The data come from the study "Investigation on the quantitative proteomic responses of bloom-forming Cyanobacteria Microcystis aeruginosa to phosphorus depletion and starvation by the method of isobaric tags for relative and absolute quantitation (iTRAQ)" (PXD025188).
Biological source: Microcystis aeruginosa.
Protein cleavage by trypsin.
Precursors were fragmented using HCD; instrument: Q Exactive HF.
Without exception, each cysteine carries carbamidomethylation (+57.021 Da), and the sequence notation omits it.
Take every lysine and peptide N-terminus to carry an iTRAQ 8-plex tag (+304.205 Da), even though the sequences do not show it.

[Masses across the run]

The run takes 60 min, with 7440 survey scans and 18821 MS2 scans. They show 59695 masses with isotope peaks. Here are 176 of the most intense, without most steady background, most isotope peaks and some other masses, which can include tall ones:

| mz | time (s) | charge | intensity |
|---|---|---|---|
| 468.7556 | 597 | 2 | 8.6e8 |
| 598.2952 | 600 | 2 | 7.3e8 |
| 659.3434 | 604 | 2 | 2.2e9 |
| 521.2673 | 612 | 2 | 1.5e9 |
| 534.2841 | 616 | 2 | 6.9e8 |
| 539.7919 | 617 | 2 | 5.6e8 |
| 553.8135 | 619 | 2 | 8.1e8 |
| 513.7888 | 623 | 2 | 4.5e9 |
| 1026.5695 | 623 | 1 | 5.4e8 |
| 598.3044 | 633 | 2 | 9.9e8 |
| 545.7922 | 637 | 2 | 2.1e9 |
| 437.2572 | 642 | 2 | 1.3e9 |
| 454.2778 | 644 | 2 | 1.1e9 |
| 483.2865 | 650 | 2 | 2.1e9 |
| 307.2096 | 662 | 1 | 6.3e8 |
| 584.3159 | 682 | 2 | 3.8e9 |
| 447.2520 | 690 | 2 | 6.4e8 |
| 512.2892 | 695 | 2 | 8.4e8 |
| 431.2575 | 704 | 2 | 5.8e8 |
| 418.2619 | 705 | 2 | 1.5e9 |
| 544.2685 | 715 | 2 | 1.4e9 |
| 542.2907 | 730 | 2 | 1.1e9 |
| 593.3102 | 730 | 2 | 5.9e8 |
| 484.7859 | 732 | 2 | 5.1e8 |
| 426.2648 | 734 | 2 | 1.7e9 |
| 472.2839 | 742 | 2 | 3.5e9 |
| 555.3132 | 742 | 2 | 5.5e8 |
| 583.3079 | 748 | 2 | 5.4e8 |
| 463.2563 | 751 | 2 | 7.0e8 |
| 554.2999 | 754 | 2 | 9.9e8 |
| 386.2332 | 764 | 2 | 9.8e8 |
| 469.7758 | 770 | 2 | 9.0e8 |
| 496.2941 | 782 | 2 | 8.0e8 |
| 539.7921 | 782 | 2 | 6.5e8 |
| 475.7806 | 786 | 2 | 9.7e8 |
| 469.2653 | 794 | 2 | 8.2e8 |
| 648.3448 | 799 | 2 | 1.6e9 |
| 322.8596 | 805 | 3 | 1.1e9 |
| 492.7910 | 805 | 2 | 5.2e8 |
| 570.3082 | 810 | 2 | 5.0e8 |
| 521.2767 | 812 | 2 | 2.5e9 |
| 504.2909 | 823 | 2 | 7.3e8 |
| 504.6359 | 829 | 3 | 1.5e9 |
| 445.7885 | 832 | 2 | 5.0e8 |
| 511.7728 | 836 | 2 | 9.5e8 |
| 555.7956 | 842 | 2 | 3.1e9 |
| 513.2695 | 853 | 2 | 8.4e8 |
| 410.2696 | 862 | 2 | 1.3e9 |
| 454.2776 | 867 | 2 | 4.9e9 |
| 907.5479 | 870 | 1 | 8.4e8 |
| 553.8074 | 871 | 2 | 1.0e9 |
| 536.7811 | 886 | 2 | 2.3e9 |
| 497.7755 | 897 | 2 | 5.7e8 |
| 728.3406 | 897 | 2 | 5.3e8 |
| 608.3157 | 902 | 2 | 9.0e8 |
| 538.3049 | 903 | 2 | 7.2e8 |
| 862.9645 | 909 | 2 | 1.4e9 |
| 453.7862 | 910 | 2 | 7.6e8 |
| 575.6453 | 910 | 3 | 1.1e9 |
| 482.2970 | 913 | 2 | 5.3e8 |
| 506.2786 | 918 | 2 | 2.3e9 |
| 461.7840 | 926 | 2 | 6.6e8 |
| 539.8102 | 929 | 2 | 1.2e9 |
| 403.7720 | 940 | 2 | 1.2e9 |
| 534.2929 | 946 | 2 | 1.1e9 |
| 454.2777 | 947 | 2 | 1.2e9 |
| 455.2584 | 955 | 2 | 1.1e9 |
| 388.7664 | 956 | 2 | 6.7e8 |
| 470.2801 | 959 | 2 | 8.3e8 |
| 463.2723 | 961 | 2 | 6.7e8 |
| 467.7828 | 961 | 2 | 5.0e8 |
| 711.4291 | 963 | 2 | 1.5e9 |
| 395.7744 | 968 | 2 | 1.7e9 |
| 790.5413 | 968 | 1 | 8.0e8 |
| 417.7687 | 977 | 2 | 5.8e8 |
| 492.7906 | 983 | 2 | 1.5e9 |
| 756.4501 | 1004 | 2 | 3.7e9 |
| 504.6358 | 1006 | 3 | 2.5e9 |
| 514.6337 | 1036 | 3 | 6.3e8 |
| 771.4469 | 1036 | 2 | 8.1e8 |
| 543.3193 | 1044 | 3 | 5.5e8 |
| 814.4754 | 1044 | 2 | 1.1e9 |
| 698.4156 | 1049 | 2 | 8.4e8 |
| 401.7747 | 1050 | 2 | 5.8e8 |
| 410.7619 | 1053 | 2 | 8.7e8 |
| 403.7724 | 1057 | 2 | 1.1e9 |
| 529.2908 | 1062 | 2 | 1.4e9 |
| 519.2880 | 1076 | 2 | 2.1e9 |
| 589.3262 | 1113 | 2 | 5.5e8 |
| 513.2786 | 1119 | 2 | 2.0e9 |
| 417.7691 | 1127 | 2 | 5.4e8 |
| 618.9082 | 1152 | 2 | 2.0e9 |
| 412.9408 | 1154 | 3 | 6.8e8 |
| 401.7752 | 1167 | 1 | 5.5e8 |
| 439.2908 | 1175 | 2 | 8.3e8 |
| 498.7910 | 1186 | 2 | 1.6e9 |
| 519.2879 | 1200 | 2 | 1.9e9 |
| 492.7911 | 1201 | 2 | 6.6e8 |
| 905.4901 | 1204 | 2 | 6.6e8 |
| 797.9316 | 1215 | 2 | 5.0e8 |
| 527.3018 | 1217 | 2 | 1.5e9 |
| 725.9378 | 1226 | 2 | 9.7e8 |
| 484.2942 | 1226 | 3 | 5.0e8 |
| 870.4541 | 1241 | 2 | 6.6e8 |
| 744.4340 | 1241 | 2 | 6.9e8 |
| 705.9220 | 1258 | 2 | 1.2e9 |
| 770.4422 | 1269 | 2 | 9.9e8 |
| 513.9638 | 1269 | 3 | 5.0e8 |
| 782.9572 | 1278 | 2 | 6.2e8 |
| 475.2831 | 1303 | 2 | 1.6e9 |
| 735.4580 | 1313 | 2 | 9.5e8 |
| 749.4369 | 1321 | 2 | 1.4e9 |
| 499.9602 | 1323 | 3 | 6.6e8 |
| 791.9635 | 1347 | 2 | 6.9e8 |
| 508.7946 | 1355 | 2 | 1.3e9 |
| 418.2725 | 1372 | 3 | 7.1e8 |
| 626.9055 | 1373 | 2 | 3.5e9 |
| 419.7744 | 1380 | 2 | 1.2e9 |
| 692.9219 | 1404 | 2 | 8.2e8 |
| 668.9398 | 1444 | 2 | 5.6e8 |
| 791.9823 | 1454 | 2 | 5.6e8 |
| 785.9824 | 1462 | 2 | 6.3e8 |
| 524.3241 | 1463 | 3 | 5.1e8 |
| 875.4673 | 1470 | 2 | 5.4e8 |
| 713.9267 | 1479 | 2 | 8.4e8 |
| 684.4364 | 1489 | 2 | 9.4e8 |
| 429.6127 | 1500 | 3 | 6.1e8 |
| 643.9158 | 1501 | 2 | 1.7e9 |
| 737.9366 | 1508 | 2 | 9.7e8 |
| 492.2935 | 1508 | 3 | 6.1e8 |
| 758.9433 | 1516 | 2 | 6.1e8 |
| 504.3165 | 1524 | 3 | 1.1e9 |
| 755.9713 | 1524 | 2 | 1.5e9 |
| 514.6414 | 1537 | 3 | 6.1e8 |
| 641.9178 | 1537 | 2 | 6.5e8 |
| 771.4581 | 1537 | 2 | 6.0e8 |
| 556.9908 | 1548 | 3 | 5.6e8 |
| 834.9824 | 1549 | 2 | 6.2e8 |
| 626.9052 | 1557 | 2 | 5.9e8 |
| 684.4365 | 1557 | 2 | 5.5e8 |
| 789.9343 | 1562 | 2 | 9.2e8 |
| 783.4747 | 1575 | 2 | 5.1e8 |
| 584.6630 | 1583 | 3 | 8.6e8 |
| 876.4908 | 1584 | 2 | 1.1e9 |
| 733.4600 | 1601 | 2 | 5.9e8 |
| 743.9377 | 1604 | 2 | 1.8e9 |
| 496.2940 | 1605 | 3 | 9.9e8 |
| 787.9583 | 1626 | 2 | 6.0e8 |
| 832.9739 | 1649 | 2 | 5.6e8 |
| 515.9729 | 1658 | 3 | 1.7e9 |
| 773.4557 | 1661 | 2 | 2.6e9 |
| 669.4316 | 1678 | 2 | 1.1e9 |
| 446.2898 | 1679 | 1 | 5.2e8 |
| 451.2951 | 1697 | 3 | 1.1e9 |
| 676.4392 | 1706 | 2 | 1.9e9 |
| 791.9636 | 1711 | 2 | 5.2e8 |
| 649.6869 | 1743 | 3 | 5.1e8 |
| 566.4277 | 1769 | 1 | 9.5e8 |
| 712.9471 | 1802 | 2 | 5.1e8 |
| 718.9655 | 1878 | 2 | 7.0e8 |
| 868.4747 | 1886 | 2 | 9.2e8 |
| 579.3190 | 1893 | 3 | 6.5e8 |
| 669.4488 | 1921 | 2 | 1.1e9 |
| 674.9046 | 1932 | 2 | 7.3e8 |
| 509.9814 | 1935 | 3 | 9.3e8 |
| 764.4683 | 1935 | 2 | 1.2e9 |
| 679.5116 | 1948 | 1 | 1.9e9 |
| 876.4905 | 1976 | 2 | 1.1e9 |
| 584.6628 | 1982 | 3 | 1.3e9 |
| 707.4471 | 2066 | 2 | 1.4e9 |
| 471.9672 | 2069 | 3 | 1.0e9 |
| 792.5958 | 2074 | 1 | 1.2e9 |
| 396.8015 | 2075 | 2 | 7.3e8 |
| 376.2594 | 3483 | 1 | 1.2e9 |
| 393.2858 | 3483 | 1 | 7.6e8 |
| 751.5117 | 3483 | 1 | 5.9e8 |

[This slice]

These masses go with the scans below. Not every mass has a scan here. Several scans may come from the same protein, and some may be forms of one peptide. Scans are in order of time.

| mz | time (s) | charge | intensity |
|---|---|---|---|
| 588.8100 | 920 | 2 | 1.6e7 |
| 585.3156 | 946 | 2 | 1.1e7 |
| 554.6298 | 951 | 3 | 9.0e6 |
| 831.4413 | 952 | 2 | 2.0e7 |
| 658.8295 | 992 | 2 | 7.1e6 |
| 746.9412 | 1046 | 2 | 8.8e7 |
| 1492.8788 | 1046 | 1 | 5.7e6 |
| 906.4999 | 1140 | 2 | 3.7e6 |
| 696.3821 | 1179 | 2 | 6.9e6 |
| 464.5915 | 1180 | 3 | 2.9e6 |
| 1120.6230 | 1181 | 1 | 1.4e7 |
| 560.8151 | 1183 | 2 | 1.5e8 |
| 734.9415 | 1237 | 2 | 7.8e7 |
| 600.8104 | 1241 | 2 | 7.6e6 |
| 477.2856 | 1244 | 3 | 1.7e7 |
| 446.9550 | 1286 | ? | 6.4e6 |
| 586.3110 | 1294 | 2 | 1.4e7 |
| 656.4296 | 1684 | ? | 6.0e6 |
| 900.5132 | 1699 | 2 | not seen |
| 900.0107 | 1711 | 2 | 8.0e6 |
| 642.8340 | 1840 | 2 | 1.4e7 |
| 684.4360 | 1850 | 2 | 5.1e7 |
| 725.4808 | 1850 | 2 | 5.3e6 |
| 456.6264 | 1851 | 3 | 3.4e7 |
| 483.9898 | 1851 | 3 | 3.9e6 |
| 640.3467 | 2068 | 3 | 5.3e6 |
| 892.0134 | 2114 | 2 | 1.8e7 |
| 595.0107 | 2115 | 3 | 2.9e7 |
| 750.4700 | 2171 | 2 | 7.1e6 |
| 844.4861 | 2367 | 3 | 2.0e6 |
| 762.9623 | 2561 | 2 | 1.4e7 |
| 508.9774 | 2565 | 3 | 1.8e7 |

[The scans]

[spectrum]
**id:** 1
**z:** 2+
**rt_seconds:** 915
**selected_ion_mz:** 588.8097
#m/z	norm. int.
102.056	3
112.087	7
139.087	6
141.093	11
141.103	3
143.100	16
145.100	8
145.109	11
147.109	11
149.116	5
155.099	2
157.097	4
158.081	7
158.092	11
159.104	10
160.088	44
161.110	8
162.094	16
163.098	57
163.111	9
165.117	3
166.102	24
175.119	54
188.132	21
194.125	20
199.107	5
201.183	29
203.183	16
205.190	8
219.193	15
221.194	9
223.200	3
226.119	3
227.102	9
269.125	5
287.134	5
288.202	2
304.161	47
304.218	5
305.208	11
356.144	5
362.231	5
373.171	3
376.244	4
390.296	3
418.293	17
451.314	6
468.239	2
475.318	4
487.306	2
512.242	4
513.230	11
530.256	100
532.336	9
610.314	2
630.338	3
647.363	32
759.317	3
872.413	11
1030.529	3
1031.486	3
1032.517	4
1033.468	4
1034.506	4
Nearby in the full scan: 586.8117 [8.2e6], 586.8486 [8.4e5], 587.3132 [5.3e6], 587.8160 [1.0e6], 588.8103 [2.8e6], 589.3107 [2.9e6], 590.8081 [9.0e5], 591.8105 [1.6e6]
Annotated peaks:
175.119 y1 +R
304.161 y2 +E
530.256 y4 +PE
759.317 y6 +ND
418.293 b1 +L
532.336 b2 +N
647.363 b3 +D
158.092 y1-NH3
287.134 y2-NH3
512.242 y4-H2O
513.230 y4-NH3
630.338 b3-NH3
390.296 a1
356.144 internal PEE
102.056 E immonium
112.087 R-NH3 immonium
305.208 tag ion
Best candidate: LNDPEER
Confidence: uncertain, 40%
From: Phosphoenolpyruvate carboxylase (ppc, B0JPY0), if the peptide is right

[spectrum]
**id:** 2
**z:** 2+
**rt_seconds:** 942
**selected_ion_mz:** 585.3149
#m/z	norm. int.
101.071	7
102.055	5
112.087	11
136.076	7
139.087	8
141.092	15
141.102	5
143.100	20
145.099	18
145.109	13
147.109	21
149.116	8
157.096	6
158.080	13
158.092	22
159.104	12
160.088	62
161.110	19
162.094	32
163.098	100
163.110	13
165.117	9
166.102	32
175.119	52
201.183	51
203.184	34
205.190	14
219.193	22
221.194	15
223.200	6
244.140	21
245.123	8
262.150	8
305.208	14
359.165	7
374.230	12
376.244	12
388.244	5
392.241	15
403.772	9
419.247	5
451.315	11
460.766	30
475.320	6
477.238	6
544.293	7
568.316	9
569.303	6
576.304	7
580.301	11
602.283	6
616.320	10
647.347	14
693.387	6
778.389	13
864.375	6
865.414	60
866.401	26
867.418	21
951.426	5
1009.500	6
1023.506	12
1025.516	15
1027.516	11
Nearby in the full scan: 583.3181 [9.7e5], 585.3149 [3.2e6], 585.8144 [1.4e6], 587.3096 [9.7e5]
Annotated peaks:
175.119 y1 +R
262.150 y2 +S
477.238 y4 +TN
647.347 y6 +GL
778.389 y7 +M
392.241 b1 +S
580.301 b3 +MG
693.387 b4 +L
158.092 y1-NH3
244.140 y2-H2O
245.123 y2-NH3
359.165 y3-NH3
576.304 precursor-H2O 2+
112.087 R-NH3 immonium
Best candidate: SMGLTNSR
Confidence: secure, 99%
From: Phosphoenolpyruvate carboxylase (ppc, B0JPY0)

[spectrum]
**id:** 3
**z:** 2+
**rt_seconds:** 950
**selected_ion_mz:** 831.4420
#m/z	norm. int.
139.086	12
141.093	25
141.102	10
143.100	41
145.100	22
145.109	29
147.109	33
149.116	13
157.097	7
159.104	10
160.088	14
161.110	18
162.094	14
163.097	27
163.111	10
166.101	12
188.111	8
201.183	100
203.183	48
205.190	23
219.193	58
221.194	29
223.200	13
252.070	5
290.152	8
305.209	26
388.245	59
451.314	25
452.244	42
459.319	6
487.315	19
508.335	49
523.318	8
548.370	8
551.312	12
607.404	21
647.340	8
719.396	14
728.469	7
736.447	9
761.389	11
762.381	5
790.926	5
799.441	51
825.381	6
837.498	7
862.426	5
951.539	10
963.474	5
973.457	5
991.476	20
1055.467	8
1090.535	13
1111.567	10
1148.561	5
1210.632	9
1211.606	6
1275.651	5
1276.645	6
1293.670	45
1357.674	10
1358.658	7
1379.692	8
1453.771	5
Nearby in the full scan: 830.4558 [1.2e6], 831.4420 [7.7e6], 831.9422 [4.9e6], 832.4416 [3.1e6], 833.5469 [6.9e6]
Annotated peaks:
451.314 y1 +K
508.335 y2 +G
607.404 y3 +V
736.447 y4 +E
837.498 y5 +T
951.539 y6 +N
1111.567 y7 +C
1210.632 y8 +V
452.244 b1 +M[Oxidation]
551.312 b2 +V
825.381 b4 +CN
1055.467 b6 +TE
487.315 b2-CH4SO
647.340 b3-CH4SO
761.389 b4-CH4SO
991.476 b6-CH4SO
1090.535 b7-CH4SO
523.318 a2
799.441 precursor-CH4SO 2+
305.209 tag ion
Best candidate: M[Oxidation]VCNTEVGK
Confidence: secure, 99%
From: NADH-dependent glutamate synthase small subunit (gltD, B0JUC4)

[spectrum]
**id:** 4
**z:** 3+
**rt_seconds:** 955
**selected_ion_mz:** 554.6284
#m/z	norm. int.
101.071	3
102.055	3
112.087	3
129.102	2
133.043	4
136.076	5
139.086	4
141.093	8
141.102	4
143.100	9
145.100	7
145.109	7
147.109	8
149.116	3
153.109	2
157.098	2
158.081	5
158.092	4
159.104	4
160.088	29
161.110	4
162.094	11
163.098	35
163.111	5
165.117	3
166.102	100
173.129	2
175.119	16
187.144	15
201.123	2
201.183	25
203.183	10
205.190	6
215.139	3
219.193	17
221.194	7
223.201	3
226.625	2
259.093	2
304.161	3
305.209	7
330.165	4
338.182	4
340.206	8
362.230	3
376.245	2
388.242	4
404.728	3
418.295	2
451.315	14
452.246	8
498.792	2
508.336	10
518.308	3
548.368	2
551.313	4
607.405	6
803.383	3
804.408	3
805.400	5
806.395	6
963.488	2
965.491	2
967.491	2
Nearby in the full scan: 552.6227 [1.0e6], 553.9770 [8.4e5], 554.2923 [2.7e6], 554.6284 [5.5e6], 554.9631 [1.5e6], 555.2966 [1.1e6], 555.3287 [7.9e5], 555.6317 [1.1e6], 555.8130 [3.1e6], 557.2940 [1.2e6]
Same neutral mass as scan 3, in a different charge state and at about the same time. Recurring here: scan 3's b1, b2, y1, y2 and y3.
Annotated peaks:
451.315 y1 +K
508.336 y2 +G
607.405 y3 +V
452.246 b1 +M[Oxidation]
551.313 b2 +V
102.055 E immonium
133.043 C(cam) immonium
305.209 tag ion
Best candidate: M[Oxidation]VCNTEVGK
Confidence: probable, 90%
From: NADH-dependent glutamate synthase small subunit (gltD, B0JUC4)

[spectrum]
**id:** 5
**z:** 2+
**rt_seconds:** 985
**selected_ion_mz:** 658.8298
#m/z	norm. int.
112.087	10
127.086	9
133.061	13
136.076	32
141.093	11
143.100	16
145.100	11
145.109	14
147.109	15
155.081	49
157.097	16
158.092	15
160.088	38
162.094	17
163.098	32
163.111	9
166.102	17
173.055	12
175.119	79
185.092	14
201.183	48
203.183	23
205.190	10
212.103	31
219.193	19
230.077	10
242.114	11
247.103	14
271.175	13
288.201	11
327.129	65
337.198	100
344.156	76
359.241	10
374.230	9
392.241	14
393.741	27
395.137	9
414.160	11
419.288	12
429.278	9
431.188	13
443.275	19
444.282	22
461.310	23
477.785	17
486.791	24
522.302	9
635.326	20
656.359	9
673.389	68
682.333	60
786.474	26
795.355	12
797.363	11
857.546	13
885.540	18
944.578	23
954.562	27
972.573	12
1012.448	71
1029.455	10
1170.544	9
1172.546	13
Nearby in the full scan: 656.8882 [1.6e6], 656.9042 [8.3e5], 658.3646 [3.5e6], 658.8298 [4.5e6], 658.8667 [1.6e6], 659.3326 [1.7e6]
Annotated peaks:
175.119 y1 +R
288.201 y2 +L
359.241 y3 +A
522.302 y4 +Y
682.333 y5 +C
797.363 y6 +D
392.241 b1 +S
635.326 b3 +QD
795.355 b4 +C
1029.455 b6 +YA
158.092 y1-NH3
271.175 y2-NH3
395.137 internal CYA
112.087 R-NH3 immonium
136.076 Y immonium
Best candidate: SQDCYALR
Confidence: secure, 99%
From: LexA repressor (lexA, B0JPQ9)

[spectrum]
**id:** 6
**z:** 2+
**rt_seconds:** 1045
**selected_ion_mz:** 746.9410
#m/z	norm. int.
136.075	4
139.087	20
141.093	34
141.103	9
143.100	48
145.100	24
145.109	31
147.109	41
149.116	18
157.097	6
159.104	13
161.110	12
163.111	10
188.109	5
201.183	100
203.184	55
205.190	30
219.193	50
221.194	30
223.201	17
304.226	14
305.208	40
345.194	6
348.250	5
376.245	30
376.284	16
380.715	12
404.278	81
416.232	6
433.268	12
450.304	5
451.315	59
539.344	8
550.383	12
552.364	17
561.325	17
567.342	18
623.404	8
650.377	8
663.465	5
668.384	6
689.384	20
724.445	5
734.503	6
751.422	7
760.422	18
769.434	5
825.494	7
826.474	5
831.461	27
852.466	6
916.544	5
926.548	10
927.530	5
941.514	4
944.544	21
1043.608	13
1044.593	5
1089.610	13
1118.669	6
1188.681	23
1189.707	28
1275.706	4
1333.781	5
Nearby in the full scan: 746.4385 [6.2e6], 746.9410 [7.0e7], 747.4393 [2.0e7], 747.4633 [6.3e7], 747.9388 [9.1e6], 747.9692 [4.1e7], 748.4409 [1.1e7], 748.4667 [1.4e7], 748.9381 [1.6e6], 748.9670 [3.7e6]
Annotated peaks:
451.315 y1 +K
552.364 y2 +T
623.404 y3 +A
724.445 y4 +T
825.494 y5 +T
926.548 y6 +T
1089.610 y7 +Y
404.278 b1 +V
567.342 b2 +Y
668.384 b3 +T
769.434 b4 +T
941.514 b6 +TA
650.377 b3-H2O
751.422 b4-H2O
852.466 b5-H2O
376.284 a1
539.344 a2
136.075 Y immonium
305.208 tag ion
Best candidate: VYTTTATK
Confidence: secure, 99%
From: NADH-dependent glutamate synthase small subunit (gltD, B0JUC4)

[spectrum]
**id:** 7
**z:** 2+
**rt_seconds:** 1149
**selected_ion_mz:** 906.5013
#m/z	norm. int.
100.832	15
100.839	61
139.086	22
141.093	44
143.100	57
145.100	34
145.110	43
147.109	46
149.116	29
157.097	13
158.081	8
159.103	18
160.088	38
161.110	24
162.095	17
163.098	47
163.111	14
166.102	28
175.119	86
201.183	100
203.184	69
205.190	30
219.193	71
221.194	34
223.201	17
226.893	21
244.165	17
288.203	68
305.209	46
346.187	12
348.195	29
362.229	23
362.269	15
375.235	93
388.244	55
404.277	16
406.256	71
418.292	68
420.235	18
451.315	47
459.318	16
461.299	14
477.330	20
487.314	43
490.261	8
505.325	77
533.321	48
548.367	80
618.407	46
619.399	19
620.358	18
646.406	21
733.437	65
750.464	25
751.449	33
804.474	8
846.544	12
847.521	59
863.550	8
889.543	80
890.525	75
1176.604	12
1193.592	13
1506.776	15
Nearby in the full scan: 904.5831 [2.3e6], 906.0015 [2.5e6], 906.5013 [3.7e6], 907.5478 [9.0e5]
Annotated peaks:
451.315 y1 +K
548.367 y2 +P
1193.592 y8
406.256 b1 +T
505.325 b2 +V
618.407 b3 +I
804.474 b5 +GE
1176.604 b8 +ENE
487.314 b2-H2O
477.330 a2
305.209 tag ion
Best candidate: TVIGEENESPK with an M+1 precursor
Confidence: secure, 99%
From: Phosphoenolpyruvate carboxylase (ppc, B0JPY0)

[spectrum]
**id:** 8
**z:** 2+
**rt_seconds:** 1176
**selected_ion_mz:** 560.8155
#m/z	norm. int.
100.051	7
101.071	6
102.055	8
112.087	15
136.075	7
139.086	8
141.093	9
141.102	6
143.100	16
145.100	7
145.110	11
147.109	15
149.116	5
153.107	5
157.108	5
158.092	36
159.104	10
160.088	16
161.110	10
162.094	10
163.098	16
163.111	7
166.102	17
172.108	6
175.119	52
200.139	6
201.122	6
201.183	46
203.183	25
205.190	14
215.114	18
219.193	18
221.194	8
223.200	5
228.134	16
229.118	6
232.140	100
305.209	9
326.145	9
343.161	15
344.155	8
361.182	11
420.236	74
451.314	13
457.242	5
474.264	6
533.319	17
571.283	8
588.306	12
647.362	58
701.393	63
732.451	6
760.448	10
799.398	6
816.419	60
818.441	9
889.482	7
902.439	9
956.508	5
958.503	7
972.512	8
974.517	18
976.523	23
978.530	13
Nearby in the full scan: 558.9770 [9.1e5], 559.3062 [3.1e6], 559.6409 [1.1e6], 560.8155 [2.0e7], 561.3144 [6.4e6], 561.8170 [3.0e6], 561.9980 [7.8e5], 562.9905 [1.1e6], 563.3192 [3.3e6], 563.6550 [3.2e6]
Annotated peaks:
175.119 y1 +R
232.140 y2 +G
361.182 y3 +E
474.264 y4 +I
588.306 y5 +N
701.393 y6 +L
420.236 b1 +D
533.319 b2 +L
647.362 b3 +N
760.448 b4 +I
889.482 b5 +E
157.108 y1-H2O
158.092 y1-NH3
215.114 y2-NH3
344.155 y3-NH3
457.242 y4-NH3
229.118 y4-NH3 2+
571.283 y5-NH3
732.451 a4
200.139 internal LN-CO
228.134 internal LN
102.055 E immonium
112.087 R-NH3 immonium
305.209 tag ion
Best candidate: DLNIEGR
Confidence: secure, 99%
From: NADH-dependent glutamate synthase small subunit (gltD, B0JUC4)

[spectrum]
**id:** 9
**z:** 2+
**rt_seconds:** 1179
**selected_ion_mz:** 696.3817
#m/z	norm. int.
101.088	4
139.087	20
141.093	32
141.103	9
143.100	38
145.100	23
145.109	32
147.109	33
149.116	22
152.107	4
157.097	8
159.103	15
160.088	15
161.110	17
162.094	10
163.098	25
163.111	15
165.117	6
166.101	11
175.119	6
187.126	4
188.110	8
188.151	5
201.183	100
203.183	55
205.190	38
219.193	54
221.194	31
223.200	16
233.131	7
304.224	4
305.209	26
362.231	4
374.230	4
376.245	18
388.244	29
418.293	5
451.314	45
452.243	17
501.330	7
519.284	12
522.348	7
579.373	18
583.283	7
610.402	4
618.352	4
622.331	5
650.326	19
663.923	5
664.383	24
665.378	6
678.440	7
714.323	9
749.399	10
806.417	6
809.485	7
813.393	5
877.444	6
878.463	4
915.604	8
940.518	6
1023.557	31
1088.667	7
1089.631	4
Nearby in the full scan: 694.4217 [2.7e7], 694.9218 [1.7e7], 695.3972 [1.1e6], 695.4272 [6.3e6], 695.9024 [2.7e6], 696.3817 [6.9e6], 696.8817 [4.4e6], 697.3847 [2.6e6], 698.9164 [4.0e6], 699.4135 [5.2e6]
Annotated peaks:
451.314 y1 +K
522.348 y2 +A
579.373 y3 +G
678.440 y4 +V
809.485 y5 +M
940.518 y6 +M
452.243 b1 +M[Oxidation]
583.283 b2 +M
714.323 b3 +M
813.393 b4 +V
519.284 b2-CH4SO
650.326 b3-CH4SO
806.417 b5-CH4SO
877.444 b6-CH4SO
664.383 precursor-CH4SO 2+
305.209 tag ion
Best candidate: M[Oxidation]MMVGAK
Confidence: probable, 90%
From: Dihydroorotate dehydrogenase (MAE_38150, B0JPR3)

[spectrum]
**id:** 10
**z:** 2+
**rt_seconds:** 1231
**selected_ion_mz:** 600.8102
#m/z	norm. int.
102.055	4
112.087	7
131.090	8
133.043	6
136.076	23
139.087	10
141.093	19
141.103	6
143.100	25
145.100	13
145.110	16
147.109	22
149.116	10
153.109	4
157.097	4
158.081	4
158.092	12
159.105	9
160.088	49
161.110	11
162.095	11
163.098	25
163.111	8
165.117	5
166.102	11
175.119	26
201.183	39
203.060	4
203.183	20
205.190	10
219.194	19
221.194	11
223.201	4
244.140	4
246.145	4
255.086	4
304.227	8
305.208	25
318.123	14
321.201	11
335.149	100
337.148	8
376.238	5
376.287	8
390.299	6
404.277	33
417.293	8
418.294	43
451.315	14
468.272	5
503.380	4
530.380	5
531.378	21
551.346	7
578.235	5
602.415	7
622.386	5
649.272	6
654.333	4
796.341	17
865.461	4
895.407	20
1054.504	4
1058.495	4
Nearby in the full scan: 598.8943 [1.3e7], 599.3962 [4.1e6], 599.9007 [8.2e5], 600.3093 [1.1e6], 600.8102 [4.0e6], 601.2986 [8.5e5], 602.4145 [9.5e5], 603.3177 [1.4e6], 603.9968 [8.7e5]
Annotated peaks:
175.119 y1 +R
335.149 y2 +C
578.235 y5 +AGD
649.272 y6 +A
796.341 y7 +F
404.277 b1 +V
551.346 b2 +F
622.386 b3 +A
158.092 y1-NH3
318.123 y2-NH3
376.287 a1
112.087 R-NH3 immonium
133.043 C(cam) immonium
Best candidate: VFAAGDCR with an M+1 precursor
Confidence: secure, 98%
From: NADH-dependent glutamate synthase small subunit (gltD, B0JUC4)

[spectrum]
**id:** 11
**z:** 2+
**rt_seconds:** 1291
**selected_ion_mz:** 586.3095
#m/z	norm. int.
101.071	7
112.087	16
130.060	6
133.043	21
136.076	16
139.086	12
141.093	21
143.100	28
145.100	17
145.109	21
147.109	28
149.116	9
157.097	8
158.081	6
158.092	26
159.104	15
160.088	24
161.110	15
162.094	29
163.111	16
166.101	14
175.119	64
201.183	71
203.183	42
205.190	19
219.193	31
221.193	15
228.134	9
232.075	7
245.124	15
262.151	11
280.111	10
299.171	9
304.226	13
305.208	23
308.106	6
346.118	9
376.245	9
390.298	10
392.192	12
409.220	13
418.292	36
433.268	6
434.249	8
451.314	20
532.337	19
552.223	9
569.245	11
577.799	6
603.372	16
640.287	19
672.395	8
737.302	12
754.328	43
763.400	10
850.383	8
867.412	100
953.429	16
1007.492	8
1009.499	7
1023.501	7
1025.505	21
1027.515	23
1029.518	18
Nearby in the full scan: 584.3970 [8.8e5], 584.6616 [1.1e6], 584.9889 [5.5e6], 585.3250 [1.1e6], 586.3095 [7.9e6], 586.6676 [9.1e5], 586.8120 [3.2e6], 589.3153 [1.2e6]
Annotated peaks:
175.119 y1 +R
262.151 y2 +S
409.220 y3 +F
569.245 y4 +C
640.287 y5 +A
754.328 y6 +N
418.292 b1 +L
532.337 b2 +N
603.372 b3 +A
763.400 b4 +C
158.092 y1-NH3
245.124 y2-NH3
392.192 y3-NH3
552.223 y4-NH3
737.302 y6-NH3
390.298 a1
577.799 precursor-NH3 2+
346.118 internal NAC
112.087 R-NH3 immonium
133.043 C(cam) immonium
Best candidate: LNACFSR
Confidence: secure, 99%
From: Biosynthetic arginine decarboxylase (speA, B0JUQ5)

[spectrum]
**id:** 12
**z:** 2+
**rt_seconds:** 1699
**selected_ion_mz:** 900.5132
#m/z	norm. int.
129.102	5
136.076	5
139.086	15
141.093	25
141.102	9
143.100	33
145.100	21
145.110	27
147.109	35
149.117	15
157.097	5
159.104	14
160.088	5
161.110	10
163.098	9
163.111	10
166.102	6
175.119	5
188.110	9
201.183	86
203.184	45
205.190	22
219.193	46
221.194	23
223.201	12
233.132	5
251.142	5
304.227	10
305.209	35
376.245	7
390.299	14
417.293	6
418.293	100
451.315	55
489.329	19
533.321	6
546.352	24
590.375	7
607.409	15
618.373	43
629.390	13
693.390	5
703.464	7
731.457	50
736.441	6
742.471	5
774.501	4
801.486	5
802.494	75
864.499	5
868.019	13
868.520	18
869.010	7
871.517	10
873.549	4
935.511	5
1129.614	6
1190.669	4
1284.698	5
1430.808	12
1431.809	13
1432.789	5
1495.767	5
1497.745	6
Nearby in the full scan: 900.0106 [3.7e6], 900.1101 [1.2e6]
Annotated peaks:
451.315 y1 +K
607.409 y3 +GV
736.441 y4 +E
864.499 y5 +Q
418.293 b1 +L
546.352 b2 +Q
693.390 b3 +M[Oxidation]
935.511 b5 +LE
590.375 y3-NH3
629.390 b3-CH4SO
742.471 b4-CH4SO
871.517 b5-CH4SO
1284.698 b9-CH4SO
390.299 a1
305.209 tag ion
Best candidate: LQM[Oxidation]LEQEGVK with an M+1 precursor
Confidence: secure, 99%
From: NADH-dependent glutamate synthase small subunit (gltD, B0JUC4)

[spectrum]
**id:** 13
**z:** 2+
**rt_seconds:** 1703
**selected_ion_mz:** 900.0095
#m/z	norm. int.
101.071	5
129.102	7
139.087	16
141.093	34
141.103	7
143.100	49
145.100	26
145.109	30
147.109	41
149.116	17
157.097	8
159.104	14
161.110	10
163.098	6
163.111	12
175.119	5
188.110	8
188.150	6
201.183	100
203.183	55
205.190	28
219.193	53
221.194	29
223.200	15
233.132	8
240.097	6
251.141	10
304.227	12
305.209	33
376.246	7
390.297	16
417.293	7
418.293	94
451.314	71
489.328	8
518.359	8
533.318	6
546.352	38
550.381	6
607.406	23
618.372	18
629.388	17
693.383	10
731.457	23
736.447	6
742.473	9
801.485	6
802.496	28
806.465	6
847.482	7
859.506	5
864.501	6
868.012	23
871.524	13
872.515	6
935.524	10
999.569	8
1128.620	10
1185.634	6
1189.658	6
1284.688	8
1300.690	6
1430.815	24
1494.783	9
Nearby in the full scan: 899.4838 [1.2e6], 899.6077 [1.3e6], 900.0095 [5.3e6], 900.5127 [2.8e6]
Annotated peaks:
451.314 y1 +K
550.381 y2 +V
607.406 y3 +G
736.447 y4 +E
864.501 y5 +Q
418.293 b1 +L
546.352 b2 +Q
693.383 b3 +M[Oxidation]
806.465 b4 +L
935.524 b5 +E
847.482 y5-NH3
1189.658 y8-CH4SO
629.388 b3-CH4SO
742.473 b4-CH4SO
999.569 b6-CH4SO
1185.634 b8-CH4SO
390.297 a1
518.359 a2
868.012 precursor-CH4SO 2+
101.071 Q immonium
305.209 tag ion
Best candidate: LQM[Oxidation]LEQEGVK
Confidence: secure, 99%
From: NADH-dependent glutamate synthase small subunit (gltD, B0JUC4)

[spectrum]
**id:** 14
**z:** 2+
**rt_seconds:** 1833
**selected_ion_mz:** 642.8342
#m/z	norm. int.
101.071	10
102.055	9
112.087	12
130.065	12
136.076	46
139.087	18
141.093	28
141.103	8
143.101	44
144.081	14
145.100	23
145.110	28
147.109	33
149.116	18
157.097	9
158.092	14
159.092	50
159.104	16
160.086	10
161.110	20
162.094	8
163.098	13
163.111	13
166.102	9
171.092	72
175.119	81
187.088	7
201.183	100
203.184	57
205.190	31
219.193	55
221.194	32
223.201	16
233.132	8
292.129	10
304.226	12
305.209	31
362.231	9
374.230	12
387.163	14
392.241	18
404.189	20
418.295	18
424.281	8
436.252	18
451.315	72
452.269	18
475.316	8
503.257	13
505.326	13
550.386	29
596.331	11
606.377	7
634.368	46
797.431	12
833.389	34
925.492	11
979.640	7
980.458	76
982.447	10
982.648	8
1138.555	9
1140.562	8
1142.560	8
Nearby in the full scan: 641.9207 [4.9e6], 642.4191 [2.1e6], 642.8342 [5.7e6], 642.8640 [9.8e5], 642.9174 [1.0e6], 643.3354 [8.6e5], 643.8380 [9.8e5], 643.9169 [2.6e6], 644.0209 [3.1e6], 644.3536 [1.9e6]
Annotated peaks:
175.119 y1 +R
404.189 y4 +GGD
503.257 y5 +V
833.389 y8 +GSW
596.331 b3 +FGS
158.092 y1-NH3
387.163 y4-NH3
112.087 R-NH3 immonium
159.092 W immonium
Best candidate: FGSWVGGDR
Confidence: probable, 85%
From: Phosphoenolpyruvate carboxylase (ppc, B0JPY0)

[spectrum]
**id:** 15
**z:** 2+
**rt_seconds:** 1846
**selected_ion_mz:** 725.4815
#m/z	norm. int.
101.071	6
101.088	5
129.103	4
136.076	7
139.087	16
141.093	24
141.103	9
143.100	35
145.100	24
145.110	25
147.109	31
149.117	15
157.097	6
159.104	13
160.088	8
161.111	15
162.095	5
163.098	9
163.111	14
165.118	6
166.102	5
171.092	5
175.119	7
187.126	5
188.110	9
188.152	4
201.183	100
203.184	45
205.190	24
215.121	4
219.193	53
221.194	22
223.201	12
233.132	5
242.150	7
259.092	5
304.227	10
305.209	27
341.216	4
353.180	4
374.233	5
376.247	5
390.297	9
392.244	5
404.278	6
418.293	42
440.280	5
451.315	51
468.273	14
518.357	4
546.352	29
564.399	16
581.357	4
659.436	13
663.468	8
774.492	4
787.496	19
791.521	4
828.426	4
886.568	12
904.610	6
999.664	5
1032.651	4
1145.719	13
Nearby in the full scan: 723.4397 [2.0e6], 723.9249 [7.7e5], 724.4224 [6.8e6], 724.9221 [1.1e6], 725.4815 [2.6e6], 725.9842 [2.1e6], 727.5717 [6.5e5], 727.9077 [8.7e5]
Annotated peaks:
451.315 y1 +K
564.399 y2 +L
663.468 y3 +V
791.521 y4 +Q
904.610 y5 +L
418.293 b1 +L
546.352 b2 +Q
659.436 b3 +L
787.496 b4 +Q
886.568 b5 +V
774.492 y4-NH3
390.297 a1
518.357 a2
341.216 internal LQV
101.071 Q immonium
305.209 tag ion
Best candidate: LQLQVLK
Confidence: probable, 90%
From: O-GlcNAc transferase C-terminal domain-containing protein (MAE_07800, B0JQE3)

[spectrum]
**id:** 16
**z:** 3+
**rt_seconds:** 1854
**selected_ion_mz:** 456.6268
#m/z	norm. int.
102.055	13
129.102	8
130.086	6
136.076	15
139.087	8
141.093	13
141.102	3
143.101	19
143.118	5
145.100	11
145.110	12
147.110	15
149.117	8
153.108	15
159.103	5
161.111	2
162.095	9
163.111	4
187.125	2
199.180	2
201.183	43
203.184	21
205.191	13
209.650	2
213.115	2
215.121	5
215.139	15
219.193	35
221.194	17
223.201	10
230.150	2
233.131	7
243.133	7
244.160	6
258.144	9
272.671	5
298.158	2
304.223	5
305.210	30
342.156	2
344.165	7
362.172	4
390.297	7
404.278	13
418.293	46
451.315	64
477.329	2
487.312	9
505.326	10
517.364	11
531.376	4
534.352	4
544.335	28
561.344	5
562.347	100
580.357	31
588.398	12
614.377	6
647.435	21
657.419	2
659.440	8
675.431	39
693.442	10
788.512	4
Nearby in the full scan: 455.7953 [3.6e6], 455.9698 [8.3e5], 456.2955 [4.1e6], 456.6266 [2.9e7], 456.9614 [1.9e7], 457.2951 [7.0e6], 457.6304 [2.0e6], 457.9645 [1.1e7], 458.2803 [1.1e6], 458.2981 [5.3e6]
Annotated peaks:
451.315 y1 +K
580.357 y2 +E
693.442 y3 +L
418.293 b1 +I
505.326 b2 +S
562.347 b3 +G
675.431 b4 +I
788.512 b5 +L
487.312 b2-H2O
544.335 b3-H2O
657.419 b4-H2O
390.297 a1
477.329 a2
534.352 a3
647.435 a4
215.139 internal LE-CO
243.133 internal LE
258.144 internal SGI
102.055 E immonium
305.210 tag ion
Best candidate: ISGILEK
Confidence: secure, 98%
From: Phosphoenolpyruvate carboxylase (ppc, B0JPY0)

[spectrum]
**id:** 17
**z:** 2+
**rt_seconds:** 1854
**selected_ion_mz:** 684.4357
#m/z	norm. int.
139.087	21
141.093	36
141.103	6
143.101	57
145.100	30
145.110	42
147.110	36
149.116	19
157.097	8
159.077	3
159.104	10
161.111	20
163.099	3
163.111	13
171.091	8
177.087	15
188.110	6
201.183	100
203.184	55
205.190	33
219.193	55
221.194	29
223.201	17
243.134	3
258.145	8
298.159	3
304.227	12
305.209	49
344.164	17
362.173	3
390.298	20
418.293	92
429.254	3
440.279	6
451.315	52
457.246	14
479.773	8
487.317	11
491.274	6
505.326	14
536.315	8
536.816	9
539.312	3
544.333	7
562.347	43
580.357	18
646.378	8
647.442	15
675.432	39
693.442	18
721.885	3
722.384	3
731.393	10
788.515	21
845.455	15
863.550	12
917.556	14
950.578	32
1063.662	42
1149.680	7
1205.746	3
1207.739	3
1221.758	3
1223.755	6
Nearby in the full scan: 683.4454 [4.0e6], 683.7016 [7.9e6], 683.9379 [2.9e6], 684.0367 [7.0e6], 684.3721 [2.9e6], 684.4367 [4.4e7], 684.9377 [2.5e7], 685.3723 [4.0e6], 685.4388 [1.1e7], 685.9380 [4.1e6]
Same neutral mass as scan 16, at another charge and at about the same time. Shared peaks include that scan's b1, b2, b3, b4, b5, y1, y2 and y3.
Annotated peaks:
451.315 y1 +K
580.357 y2 +E
693.442 y3 +L
863.550 y5 +GI
950.578 y6 +S
418.293 b1 +I
505.326 b2 +S
562.347 b3 +G
675.432 b4 +I
788.515 b5 +L
917.556 b6 +E
487.317 b2-H2O
544.333 b3-H2O
390.298 a1
258.145 internal SGI
305.209 tag ion
Best candidate: ISGILEK
Confidence: secure, 98%
From: Phosphoenolpyruvate carboxylase (ppc, B0JPY0)

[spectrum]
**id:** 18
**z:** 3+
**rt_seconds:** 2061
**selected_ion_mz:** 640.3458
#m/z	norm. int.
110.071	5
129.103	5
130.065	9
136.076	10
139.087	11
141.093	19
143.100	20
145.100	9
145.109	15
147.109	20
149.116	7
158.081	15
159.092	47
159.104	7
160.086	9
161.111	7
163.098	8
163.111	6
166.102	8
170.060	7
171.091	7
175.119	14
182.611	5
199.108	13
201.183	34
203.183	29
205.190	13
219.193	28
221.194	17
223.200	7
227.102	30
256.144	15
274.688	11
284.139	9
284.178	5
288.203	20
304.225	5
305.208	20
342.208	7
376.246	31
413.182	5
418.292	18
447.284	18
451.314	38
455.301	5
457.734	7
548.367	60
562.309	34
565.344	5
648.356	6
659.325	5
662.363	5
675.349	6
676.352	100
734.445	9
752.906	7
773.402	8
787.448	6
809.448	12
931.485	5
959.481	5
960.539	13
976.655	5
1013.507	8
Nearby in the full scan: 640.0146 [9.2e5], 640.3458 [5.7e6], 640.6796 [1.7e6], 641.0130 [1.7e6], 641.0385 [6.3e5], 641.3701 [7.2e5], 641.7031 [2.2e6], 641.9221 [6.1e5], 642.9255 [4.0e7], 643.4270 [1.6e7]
Annotated peaks:
451.314 y1 +K
548.367 y2 +P
274.688 y2 2+
734.445 y3 +W
960.539 y5 +PE
376.246 b1 +A
447.284 b2 +A
562.309 b3 +D
676.352 b4 +N
773.402 b5 +P
959.481 b6 +W
659.325 b4-NH3
648.356 a4
931.485 a6
413.182 internal WPE
159.092 W immonium
305.208 tag ion
Best candidate: AADNPWPEWPK
Confidence: secure, 99%
From: NADH-dependent glutamate synthase small subunit (gltD, B0JUC4)

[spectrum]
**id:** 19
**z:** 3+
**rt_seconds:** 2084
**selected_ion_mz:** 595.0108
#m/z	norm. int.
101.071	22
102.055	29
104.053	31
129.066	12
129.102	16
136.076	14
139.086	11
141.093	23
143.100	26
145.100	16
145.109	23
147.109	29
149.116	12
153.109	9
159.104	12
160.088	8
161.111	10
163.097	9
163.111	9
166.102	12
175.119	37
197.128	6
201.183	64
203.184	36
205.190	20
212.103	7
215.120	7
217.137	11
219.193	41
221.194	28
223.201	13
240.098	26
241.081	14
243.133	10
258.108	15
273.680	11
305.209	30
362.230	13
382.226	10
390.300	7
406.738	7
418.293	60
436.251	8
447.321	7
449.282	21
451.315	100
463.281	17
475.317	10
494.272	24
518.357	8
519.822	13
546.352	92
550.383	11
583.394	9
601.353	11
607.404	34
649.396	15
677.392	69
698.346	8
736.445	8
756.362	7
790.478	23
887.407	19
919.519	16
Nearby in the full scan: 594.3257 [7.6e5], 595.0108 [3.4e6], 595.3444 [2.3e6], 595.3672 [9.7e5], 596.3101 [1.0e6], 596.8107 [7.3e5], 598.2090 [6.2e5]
Against scan 13, this peptide measures about 15.99 Da lighter. Shared peaks include that scan's b1, b2, y1, y2, y3 and y4. Moved by the same mass: scan 13's b3 to 677.392, b4 to 790.478, b5 to 919.519.
Annotated peaks:
451.315 y1 +K
550.383 y2 +V
607.404 y3 +G
736.445 y4 +E
418.293 b1 +L
546.352 b2 +Q
677.392 b3 +M
790.478 b4 +L
919.519 b5 +E
390.300 a1
518.357 a2
649.396 a3
101.071 Q immonium
102.055 E immonium
104.053 M immonium
305.209 tag ion
Best candidate: LQMLEQEGVK
Confidence: secure, 99%
From: NADH-dependent glutamate synthase small subunit (gltD, B0JUC4)

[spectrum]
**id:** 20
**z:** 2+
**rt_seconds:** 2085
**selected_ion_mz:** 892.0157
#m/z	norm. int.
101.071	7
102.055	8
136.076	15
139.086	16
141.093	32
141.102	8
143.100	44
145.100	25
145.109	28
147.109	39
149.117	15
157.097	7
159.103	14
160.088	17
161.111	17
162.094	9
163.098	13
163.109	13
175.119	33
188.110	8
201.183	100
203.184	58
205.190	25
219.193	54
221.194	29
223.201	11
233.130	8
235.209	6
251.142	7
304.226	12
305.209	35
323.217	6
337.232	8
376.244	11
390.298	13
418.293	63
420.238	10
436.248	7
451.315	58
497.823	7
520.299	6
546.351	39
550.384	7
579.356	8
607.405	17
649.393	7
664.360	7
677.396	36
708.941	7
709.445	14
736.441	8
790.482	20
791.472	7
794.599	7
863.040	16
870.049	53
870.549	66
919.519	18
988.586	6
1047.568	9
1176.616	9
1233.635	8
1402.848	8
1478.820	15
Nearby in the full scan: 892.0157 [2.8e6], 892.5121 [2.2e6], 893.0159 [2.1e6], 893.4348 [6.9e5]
The same neutral mass as scan 19, in a different charge state and at about the same time. Recurring here: that scan's b2, b3, b4, b5, y1, y2, y3 and y4.
Annotated peaks:
451.315 y1 +K
550.384 y2 +V
607.405 y3 +G
736.441 y4 +E
418.293 b1 +L
546.351 b2 +Q
677.396 b3 +M
790.482 b4 +L
919.519 b5 +E
1047.568 b6 +Q
1176.616 b7 +E
1233.635 b8 +G
390.298 a1
649.393 a3
101.071 Q immonium
102.055 E immonium
305.209 tag ion
Best candidate: LQMLEQEGVK
Confidence: secure, 99%
From: NADH-dependent glutamate synthase small subunit (gltD, B0JUC4)

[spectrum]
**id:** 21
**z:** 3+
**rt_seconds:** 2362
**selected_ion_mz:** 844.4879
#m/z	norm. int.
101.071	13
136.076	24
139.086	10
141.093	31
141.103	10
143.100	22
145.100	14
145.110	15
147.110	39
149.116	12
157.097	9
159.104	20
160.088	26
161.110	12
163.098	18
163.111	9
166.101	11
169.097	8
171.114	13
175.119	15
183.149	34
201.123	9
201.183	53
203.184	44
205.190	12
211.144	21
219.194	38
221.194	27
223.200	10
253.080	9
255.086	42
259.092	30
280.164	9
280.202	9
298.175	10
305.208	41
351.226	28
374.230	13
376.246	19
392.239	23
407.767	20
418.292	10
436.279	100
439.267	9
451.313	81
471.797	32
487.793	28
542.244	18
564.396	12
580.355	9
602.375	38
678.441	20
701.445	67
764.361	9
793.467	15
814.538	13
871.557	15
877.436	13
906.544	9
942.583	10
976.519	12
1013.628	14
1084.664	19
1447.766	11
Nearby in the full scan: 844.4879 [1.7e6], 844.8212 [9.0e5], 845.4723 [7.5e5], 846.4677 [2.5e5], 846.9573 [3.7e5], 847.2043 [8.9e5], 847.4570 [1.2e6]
Annotated peaks:
451.313 y1 +K
564.396 y2 +I
678.441 y3 +N
793.467 y4 +D
906.544 y5 +I
1447.766 y10
392.239 b1 +S
602.375 b3 +PL
701.445 b4 +V
814.538 b5 +I
871.557 b6 +G
942.583 b7 +A
1013.628 b8 +A
1084.664 b9 +A
280.164 internal PLS-H2O
298.175 internal PLS
542.244 internal PLSED
305.208 tag ion
Best candidate: SPLVIGAAAPLSEDIDNIK
Confidence: secure, 99%
From: Dihydroorotate dehydrogenase (MAE_38150, B0JPR3)

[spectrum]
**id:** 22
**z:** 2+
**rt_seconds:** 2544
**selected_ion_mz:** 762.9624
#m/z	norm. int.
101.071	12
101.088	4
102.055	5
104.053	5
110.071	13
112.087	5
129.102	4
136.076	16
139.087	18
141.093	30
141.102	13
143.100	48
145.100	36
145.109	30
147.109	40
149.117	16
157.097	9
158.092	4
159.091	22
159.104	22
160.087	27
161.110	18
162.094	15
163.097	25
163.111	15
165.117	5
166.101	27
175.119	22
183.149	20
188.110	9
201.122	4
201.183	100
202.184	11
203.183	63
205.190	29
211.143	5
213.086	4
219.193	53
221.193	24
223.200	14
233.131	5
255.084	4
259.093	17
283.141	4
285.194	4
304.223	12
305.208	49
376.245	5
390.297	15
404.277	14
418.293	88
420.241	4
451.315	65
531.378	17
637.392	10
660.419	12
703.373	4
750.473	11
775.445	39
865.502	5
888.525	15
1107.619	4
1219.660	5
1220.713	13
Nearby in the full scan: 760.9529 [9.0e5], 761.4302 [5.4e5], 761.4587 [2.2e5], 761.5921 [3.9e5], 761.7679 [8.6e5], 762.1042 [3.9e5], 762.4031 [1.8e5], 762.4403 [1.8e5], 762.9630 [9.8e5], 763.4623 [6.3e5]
Annotated peaks:
451.315 y1 +K
637.392 y2 +W
750.473 y3 +L
865.502 y4 +D
1107.619 y6 +IE
418.293 b1 +L
531.378 b2 +I
660.419 b3 +E
775.445 b4 +D
888.525 b5 +L
390.297 a1
102.055 E immonium
159.091 W immonium
305.208 tag ion
Best candidate: LIEDLWK
Confidence: probable, 85%
From: Phosphoenolpyruvate carboxylase (ppc, B0JPY0)

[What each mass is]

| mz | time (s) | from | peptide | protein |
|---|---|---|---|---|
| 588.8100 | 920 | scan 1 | LNDPEER (only a guess) | ppc, if the peptide is right |
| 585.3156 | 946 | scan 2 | SMGLTNSR | ppc |
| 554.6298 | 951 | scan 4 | M[Oxidation]VCNTEVGK | gltD |
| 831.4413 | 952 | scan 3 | M[Oxidation]VCNTEVGK | gltD |
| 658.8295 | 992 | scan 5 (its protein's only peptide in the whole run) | SQDCYALR | lexA (rests on one peptide) |
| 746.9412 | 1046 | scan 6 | VYTTTATK | gltD |
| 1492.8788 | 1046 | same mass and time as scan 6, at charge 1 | VYTTTATK | gltD |
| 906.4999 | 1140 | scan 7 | TVIGEENESPK with an M+1 precursor | ppc |
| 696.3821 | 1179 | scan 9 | M[Oxidation]MMVGAK | Dihydroorotate dehydrogenase (B0JPR3) |
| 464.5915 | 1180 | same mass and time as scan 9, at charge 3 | M[Oxidation]MMVGAK | Dihydroorotate dehydrogenase (B0JPR3) |
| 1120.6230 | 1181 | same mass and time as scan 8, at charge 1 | DLNIEGR | gltD |
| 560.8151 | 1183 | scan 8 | DLNIEGR | gltD |
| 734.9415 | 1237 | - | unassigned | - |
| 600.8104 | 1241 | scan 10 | VFAAGDCR with an M+1 precursor | gltD |
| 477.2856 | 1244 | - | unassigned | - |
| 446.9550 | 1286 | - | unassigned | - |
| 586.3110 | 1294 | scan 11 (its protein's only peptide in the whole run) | LNACFSR | speA (rests on one peptide) |
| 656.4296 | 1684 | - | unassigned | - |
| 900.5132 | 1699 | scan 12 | LQM[Oxidation]LEQEGVK with an M+1 precursor | gltD |
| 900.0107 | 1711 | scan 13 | LQM[Oxidation]LEQEGVK | gltD |
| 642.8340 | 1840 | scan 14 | FGSWVGGDR | ppc |
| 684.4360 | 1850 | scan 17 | ISGILEK | ppc |
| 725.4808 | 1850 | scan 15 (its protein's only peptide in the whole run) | LQLQVLK | O-GlcNAc transferase C-terminal domain-containing protein (B0JQE3) (rests on one peptide) |
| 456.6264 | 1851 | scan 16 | ISGILEK | ppc |
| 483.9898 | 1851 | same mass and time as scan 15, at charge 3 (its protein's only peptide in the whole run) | LQLQVLK | O-GlcNAc transferase C-terminal domain-containing protein (B0JQE3) (rests on one peptide) |
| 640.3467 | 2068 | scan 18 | AADNPWPEWPK | gltD |
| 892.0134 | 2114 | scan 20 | LQMLEQEGVK | gltD |
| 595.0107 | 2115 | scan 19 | LQMLEQEGVK | gltD |
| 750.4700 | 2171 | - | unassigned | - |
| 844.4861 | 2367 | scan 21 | SPLVIGAAAPLSEDIDNIK | Dihydroorotate dehydrogenase (B0JPR3) |
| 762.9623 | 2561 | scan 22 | LIEDLWK | ppc |
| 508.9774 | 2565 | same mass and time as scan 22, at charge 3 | LIEDLWK | ppc |

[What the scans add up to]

- Scans 2, 7, 14, 16, 17 and 22: 5 peptides of Phosphoenolpyruvate carboxylase (ppc, B0JPY0). These scans cover residues 28-34, 115-125, 209-215, 225-232 and 308-316 of its 1018 residues. Scan 1 may belong here too.
- Scans 3, 4, 6, 8, 10, 12, 13, 18, 19 and 20: 6 peptides of NADH-dependent glutamate synthase small subunit (gltD, B0JUC4). These scans cover residues 210-228, 253-259, 333-343, 364-371 and 456-463 of its 494 residues.
- Scans 9 and 21: 2 peptides of Dihydroorotate dehydrogenase (MAE_38150, B0JPR3). These scans cover residues 14-32 and 258-264 of its 341 residues.